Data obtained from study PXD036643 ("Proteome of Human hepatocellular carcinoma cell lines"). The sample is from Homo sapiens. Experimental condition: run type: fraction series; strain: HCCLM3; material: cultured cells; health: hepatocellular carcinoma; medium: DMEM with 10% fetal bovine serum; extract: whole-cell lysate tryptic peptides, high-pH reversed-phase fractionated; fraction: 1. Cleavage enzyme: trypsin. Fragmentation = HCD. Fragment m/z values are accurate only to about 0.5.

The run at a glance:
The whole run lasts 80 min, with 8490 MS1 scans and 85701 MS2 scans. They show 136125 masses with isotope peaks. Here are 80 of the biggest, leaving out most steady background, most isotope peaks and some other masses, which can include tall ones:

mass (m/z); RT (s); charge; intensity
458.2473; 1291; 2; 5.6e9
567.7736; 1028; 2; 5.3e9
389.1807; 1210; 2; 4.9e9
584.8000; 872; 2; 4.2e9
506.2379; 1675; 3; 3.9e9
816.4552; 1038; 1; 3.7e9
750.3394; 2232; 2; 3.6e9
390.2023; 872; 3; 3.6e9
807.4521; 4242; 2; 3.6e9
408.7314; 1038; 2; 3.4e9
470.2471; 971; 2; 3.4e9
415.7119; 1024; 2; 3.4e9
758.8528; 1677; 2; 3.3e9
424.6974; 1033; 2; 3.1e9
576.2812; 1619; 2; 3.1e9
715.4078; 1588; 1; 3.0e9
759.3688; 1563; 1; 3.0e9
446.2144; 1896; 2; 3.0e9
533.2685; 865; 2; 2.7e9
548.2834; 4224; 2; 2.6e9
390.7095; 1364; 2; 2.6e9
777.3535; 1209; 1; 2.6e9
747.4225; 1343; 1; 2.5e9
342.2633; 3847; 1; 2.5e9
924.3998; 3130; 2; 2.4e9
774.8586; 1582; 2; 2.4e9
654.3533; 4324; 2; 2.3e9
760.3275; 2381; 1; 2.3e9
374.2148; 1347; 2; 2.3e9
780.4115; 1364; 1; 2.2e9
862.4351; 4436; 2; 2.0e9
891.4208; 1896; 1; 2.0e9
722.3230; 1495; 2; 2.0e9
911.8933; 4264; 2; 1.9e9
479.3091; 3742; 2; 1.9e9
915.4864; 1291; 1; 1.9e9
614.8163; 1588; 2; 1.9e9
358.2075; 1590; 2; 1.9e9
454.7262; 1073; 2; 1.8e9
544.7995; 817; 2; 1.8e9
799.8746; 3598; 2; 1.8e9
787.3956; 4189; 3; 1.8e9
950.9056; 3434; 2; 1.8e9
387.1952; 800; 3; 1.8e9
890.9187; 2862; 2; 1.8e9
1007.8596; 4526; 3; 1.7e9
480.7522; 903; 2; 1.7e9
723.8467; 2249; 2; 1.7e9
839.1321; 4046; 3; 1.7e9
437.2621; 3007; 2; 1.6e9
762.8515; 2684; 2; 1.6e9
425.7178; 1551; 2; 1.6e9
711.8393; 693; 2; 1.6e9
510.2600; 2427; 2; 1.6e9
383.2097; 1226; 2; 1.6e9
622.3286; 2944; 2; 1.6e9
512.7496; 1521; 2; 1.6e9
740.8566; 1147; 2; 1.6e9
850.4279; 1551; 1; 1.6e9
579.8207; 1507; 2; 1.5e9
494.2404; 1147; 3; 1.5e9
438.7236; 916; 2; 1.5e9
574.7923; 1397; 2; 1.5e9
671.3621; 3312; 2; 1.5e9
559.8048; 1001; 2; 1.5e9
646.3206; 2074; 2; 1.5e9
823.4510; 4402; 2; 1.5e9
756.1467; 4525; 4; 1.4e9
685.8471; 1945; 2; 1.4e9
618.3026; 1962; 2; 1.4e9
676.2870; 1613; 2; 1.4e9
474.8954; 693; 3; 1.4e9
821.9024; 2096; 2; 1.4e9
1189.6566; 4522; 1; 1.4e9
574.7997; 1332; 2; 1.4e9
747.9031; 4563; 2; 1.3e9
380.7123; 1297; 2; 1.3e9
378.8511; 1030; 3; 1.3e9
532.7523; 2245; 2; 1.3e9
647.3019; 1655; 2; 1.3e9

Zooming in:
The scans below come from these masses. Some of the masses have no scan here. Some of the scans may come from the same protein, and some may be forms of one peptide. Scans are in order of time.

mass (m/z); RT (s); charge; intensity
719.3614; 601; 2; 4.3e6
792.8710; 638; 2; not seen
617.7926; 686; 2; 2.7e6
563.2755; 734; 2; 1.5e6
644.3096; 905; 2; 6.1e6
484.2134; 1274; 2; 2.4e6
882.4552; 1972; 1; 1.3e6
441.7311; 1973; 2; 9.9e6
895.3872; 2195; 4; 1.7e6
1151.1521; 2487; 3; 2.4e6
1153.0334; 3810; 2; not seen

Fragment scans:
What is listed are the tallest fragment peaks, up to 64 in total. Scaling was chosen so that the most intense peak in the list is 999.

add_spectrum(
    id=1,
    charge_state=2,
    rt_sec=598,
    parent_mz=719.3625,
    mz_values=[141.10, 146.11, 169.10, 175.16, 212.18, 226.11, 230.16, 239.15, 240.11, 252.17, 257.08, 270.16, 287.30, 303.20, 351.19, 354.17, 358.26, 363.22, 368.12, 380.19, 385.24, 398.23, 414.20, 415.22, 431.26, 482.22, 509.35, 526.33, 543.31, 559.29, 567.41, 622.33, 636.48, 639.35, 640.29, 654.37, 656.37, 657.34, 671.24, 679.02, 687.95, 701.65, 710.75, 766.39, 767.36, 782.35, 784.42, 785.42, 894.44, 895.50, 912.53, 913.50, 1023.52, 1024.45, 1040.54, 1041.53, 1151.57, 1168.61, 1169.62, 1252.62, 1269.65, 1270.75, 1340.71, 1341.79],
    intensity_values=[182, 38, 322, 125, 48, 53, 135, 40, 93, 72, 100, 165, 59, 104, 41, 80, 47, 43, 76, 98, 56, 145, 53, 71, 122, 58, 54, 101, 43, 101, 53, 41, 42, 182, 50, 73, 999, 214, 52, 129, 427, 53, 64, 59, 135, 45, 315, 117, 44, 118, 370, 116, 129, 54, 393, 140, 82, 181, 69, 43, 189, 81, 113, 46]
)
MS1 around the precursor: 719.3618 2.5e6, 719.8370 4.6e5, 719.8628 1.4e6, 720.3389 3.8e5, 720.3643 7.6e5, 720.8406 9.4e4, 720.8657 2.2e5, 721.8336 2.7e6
Fragment annotation: y2 +RK (303.20), y7 (895.50), b3 +ERQ (414.20), b4 +E (543.31), b5 +Q (671.24), b6 +L (784.42), b4-NH3 (526.33), b6-H2O (766.39), y6 or b6-NH3 (767.36), b6+i (785.42)
Interpretation: ERQEQLMGYRK
Certainty: 0.65
Could also be: GLEDQNLWHIGR - 0.10

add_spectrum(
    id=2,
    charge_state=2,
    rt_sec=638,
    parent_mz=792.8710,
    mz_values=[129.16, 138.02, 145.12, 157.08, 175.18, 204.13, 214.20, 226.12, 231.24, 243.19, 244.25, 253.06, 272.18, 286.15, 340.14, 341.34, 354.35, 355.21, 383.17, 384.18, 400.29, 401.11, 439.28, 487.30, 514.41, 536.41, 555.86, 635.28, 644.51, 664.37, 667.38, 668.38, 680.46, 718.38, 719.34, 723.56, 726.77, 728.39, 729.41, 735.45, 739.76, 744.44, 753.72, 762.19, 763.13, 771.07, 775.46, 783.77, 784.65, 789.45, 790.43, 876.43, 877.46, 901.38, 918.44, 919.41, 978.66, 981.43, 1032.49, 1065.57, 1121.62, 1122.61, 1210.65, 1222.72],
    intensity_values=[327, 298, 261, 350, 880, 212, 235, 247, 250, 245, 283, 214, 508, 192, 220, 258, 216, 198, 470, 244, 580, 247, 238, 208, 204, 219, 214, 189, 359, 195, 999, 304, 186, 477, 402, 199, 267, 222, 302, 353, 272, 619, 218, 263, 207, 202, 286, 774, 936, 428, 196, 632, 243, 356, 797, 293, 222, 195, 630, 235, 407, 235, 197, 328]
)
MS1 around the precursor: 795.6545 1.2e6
Fragment annotation: y1 +R (175.18), y7 (667.38), y11(2+) (514.41), b2 +RG (214.20), b4 +GE (400.29), b10 (918.44), b12 +GG (1032.49), y1-H2O (157.08), y2-H2O (244.25), y3-H2O (341.34), y4-NH3 (439.28), y5-NH3 (536.41), b4-NH3 (383.17), b10-NH3 (901.38), a1 (129.16), a3 (243.19), a9 (775.46), precursor-H2O(2+) (783.77), y7+i (668.38), b10+i (919.41)
Interpretation: RGGEASGTSDGGPPPSR
Certainty: 0.90

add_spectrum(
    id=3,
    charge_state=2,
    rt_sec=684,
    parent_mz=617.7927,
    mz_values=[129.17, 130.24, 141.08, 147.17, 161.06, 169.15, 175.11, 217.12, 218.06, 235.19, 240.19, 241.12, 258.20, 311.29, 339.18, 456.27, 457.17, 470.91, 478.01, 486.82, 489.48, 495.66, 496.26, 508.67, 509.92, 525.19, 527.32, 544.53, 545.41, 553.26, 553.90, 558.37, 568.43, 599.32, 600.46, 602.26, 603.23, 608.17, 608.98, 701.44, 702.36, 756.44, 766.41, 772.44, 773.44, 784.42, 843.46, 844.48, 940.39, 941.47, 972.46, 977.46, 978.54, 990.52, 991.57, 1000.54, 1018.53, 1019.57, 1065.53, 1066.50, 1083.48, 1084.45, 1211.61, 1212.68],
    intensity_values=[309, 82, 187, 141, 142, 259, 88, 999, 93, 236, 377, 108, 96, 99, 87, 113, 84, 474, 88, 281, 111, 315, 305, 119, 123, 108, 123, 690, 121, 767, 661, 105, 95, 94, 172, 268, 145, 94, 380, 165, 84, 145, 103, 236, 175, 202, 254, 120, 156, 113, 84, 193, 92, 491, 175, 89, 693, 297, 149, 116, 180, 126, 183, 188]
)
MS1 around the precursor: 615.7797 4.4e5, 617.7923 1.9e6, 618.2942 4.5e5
Fragment annotation: y2 +PT (217.12), y9 (977.46), y9(2+) (489.48), y10(2+) +Q (553.26), b2 +EQ (258.20), b7 (784.42), b9 +PH (1018.53), b9(2+) (509.92), y10-H2O(2+) (544.53), b2-H2O (240.19), b7-H2O (766.41), b9-H2O (1000.54), precursor-H2O(2+) (608.98), y9+i (978.54), b9+i (1019.57)
Interpretation: EQGPSREPHPT
Certainty: 0.98

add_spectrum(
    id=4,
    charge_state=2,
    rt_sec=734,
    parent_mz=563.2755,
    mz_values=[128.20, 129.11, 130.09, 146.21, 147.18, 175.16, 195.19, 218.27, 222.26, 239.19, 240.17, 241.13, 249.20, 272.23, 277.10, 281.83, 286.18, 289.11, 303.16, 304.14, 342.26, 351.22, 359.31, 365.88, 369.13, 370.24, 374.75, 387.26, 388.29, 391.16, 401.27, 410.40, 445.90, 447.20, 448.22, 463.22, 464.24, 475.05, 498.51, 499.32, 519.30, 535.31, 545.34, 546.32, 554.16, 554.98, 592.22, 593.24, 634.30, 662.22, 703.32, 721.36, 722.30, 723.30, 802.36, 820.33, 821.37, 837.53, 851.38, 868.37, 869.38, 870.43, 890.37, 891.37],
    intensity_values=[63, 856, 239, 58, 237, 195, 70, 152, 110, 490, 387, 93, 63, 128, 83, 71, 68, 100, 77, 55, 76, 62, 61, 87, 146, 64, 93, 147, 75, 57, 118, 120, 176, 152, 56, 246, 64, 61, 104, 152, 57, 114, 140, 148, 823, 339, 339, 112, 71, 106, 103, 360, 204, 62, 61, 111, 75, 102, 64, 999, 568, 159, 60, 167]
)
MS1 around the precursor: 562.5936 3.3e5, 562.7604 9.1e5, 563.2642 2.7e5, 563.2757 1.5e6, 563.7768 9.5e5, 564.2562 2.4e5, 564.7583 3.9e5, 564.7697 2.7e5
Fragment annotation: y1 +K (147.18), y2 +A (218.27), y5 +SAA (447.20), y6 +V (546.32), y10(2+) (499.32), y1-H2O (129.11), b6-NH3 (662.22), b9-H2O (890.37), b9-NH3 (891.37), b2-NH3 or y3-NH3 (272.23), b2 or y3 (289.11), b8-NH3 or y9-NH3 (820.33), y9 or b8 (837.53), precursor-H2O(2+) (554.16), y5+i (448.22)
Interpretation: QC(cam)GPHVSAAAK
Certainty: 0.99

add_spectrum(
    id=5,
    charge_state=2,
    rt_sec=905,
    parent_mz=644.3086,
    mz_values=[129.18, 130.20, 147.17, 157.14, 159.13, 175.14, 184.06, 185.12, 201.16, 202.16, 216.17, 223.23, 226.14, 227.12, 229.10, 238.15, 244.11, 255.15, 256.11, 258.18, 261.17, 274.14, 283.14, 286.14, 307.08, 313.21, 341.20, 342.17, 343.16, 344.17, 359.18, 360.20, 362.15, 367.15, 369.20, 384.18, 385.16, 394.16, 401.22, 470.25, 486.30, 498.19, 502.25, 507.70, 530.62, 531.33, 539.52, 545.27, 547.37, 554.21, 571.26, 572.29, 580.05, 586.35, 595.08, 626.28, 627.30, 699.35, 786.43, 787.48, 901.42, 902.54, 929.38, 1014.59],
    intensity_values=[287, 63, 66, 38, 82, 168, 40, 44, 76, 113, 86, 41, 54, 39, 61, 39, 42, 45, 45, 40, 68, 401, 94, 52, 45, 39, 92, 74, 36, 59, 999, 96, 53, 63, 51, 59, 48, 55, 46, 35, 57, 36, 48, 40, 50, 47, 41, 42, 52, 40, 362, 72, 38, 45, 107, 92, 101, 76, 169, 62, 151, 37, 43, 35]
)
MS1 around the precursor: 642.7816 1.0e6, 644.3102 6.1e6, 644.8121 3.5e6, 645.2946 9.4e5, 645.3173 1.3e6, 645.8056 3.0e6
Fragment annotation: y1 +R (175.14), y3 +PS (359.18), y5 +PD (571.26), y7 +SK (786.43), y8 +D (901.42), y9 +L (1014.59), b2 +TG (159.13), b3 +D (274.14), b5 +LD (502.25), b9 (929.38), y1-H2O (157.14), y2-H2O (244.11), b4-H2O (369.20), y3-H2O or y6-H2O(2+) (341.20), y3+i (360.20), y5+i (572.29), y7+i (787.48), y8+i (902.54)
Interpretation: TGDLDSKPDPSR
Certainty: 0.99

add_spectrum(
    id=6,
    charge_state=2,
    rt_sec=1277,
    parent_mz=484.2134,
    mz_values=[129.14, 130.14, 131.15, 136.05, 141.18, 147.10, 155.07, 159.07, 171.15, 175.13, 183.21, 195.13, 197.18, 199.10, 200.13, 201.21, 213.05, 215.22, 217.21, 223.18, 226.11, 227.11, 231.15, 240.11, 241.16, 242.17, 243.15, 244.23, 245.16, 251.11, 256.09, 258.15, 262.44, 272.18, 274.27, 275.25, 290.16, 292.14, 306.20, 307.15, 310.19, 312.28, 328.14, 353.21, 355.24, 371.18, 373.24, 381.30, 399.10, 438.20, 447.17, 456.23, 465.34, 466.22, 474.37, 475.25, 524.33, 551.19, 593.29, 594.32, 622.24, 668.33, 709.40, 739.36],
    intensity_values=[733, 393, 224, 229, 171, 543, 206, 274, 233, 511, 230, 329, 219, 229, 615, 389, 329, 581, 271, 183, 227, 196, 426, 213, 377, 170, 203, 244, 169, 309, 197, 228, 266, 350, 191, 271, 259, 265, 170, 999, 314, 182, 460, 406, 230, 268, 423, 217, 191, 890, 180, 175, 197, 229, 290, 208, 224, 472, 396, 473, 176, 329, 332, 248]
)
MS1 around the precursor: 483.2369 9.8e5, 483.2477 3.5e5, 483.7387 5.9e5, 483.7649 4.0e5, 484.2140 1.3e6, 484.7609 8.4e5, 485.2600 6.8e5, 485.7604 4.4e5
Fragment annotation: y1 +K (147.10), y2 +C(cam) (307.15), y3 +M (438.20), y4 +L (551.19), y5 +A (622.24), y6 +S (709.40), y6(2+) (355.24), y1-H2O (129.14), y2-NH3 (290.16), b3-H2O (328.14), b4-H2O (399.10), a2 (231.15)
Interpretation: EESALMC(cam)K
Certainty: 0.99

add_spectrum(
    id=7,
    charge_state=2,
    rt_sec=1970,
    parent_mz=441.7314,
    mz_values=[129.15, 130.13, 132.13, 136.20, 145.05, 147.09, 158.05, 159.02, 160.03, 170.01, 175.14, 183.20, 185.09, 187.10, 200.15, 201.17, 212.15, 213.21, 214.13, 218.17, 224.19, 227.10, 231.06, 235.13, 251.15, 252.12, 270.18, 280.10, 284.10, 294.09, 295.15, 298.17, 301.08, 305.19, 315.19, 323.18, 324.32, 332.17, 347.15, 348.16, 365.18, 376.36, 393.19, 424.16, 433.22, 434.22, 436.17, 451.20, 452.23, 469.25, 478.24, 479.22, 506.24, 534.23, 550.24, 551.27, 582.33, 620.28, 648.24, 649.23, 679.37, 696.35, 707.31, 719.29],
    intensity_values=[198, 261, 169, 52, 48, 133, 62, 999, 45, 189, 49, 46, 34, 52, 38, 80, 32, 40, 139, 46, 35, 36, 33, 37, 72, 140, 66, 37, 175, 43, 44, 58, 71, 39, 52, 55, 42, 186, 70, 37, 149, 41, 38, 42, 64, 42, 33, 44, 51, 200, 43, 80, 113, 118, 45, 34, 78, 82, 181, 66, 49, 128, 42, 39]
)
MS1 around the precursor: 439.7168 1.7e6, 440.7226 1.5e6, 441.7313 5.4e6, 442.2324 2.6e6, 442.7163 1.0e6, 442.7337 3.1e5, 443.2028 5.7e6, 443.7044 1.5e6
Fragment annotation: y1 +K (147.09), y3 +QG (332.17), y4 +H (469.25), y5 +L (582.33), y6 +N (696.35), b2 +WN (301.08), b4 +LH (551.27), y1-H2O (129.15), y1-NH3 (130.13), y2-NH3 (187.10), y3-NH3 (315.19), y4-NH3 (452.23), b2-NH3 (284.10), b4-NH3 (534.23), b6-NH3 (719.29)
Interpretation: WNLHQGK
Certainty: 0.99

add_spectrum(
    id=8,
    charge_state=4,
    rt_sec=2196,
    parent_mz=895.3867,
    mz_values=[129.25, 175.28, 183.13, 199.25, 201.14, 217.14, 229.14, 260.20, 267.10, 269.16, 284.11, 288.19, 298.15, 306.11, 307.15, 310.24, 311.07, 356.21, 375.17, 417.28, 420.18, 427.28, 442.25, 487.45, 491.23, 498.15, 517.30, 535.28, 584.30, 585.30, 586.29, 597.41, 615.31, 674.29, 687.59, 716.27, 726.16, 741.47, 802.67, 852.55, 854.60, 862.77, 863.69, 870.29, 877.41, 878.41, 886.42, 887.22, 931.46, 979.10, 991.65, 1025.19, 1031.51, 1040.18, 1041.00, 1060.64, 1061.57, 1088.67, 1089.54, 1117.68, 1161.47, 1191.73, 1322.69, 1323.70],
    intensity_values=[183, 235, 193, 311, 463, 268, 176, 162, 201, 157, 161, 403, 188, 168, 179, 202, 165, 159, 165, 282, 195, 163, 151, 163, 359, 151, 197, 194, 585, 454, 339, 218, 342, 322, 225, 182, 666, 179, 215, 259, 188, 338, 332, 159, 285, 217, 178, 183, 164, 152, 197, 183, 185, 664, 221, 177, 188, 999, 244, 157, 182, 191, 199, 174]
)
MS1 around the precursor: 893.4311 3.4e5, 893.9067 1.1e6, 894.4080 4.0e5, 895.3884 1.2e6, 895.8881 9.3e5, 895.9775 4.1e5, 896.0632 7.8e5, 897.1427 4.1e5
Fragment annotation: y5 (674.29), y6 +K (802.67), y7 +E (931.46), y8 +E (1060.64), y9 +M (1191.73), y10 +M (1322.69), y14(2+) (862.77), y17(2+) +PEE (1040.18), y18(3+) +P (726.16), y28(3+) (979.10), b2 +EV (229.14), b3-H2O (298.15), b4-H2O (427.28), b5-H2O (498.15), a2 (201.14), a3 (288.19), y16(2+) or b22-H2O(2+) (991.65), y18(2+) or y31(3+) (1088.67), y10+i (1323.70)
Interpretation: EVSEAEPGGGSSGDSGPPEESGQEMMEEKEEIRK
Certainty: 0.90

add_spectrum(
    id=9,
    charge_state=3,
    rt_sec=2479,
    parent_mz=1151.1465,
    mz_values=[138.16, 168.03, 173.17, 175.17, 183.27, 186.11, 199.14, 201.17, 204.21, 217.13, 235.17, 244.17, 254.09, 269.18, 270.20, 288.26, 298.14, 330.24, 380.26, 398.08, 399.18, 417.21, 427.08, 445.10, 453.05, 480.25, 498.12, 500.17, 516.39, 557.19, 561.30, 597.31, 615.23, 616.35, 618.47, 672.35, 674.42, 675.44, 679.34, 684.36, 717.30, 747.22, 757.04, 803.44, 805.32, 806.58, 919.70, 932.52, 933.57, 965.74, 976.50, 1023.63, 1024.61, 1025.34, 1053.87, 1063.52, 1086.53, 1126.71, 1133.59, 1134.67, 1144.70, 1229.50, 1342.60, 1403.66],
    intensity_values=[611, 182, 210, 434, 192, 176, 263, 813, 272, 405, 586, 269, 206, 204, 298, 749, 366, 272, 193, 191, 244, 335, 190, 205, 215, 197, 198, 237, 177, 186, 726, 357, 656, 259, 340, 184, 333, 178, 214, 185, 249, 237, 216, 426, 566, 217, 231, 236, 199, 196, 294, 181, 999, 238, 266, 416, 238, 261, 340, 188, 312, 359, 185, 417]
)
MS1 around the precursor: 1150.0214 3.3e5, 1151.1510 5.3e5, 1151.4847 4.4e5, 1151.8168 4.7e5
Fragment annotation: y1 +R (175.17), y2 +I (288.26), y3 +E (417.21), y5 +KE (674.42), y6 +E (803.44), y7 +E (932.52), y8 +M (1063.52), y16(2+) (976.50), y17(2+) +P (1025.34), y18(2+) +G (1053.87), b4 (445.10), b5 +A (516.39), b16 (1403.66), y2-H2O (270.20), b3-H2O (298.14), a2 (201.17), y5+i (675.44)
Interpretation: EVSEAEPGGGSSGDSGPPEESGQ(deam)EMMEEKEEIR
Certainty: 0.55
Could also be: EVSEAEPGGGSSGDSGPPEESGQEMMEEKEEIR via the M+1 peak - 0.20

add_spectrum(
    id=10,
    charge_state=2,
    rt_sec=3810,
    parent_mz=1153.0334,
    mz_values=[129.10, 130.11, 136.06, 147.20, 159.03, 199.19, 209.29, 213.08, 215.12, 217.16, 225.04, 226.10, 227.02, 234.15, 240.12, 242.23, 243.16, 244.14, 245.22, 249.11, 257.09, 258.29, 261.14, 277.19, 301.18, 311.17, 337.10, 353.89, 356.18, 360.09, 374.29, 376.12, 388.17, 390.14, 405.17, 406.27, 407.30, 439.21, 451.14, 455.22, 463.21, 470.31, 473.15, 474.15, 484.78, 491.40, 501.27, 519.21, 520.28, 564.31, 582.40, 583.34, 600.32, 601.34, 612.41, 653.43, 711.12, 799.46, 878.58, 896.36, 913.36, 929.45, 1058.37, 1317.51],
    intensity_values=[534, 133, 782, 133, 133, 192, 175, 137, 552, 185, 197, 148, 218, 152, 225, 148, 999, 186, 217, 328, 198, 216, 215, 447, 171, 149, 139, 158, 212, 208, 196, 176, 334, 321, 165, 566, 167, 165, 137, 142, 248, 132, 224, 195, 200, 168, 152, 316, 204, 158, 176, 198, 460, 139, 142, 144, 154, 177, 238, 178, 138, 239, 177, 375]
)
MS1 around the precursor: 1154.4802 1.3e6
Fragment annotation: y1 +K (147.20), y2 +N (261.14), y3 +D (376.12), y4 +S (463.21), y5 +H (600.32), y7 +AQ (799.46), y8 +N (913.36), b2 +EL (243.16), b3 +Y (406.27), b4 +L (519.21), y1-H2O (129.10), y8-NH3 (896.36), b2-H2O (225.04), b3-H2O (388.17), b4-H2O (501.27), a2 (215.12), imm(Y) (136.06), b3+i (407.30), y5+i (601.34)
Interpretation: ELYLLMEEEEINAQHSDNK
Certainty: 0.99

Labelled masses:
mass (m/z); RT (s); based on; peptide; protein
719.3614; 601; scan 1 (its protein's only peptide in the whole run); ERQEQLMGYRK (uncertain); CBX4, if the peptide is right (rests on one peptide)
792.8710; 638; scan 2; RGGEASGTSDGGPPPSR; DVL2
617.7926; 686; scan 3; EQGPSREPHPT; PCIF1
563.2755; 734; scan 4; QC(cam)GPHVSAAAK; PCIF1
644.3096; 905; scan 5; TGDLDSKPDPSR; MTCL2
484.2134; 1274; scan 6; EESALMC(cam)K; MTCL2
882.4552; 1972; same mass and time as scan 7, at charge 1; WNLHQGK; MTCL2
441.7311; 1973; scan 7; WNLHQGK; MTCL2
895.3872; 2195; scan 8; EVSEAEPGGGSSGDSGPPEESGQEMMEEKEEIRK; GSPT2
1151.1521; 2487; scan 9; EVSEAEPGGGSSGDSGPPEESGQ(deam)EMMEEKEEIR (uncertain); GSPT2, if the peptide is right
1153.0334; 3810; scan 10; ELYLLMEEEEINAQHSDNK; MTCL2

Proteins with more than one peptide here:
- Scans 3 and 4: 2 peptides of mRNA (2'-O-methyladenosine-N(6)-)-methyltransferase (PCIF1, Q9H4Z3). These scans cover residues 344-354 and 694-704 of its 704 residues.
- Scans 5, 6, 7 and 10: 4 peptides of Microtubule cross-linking factor 2 (MTCL2, O94964). These scans cover residues 393-400, 792-803, 944-962 and 1461-1467 of its 1661 residues.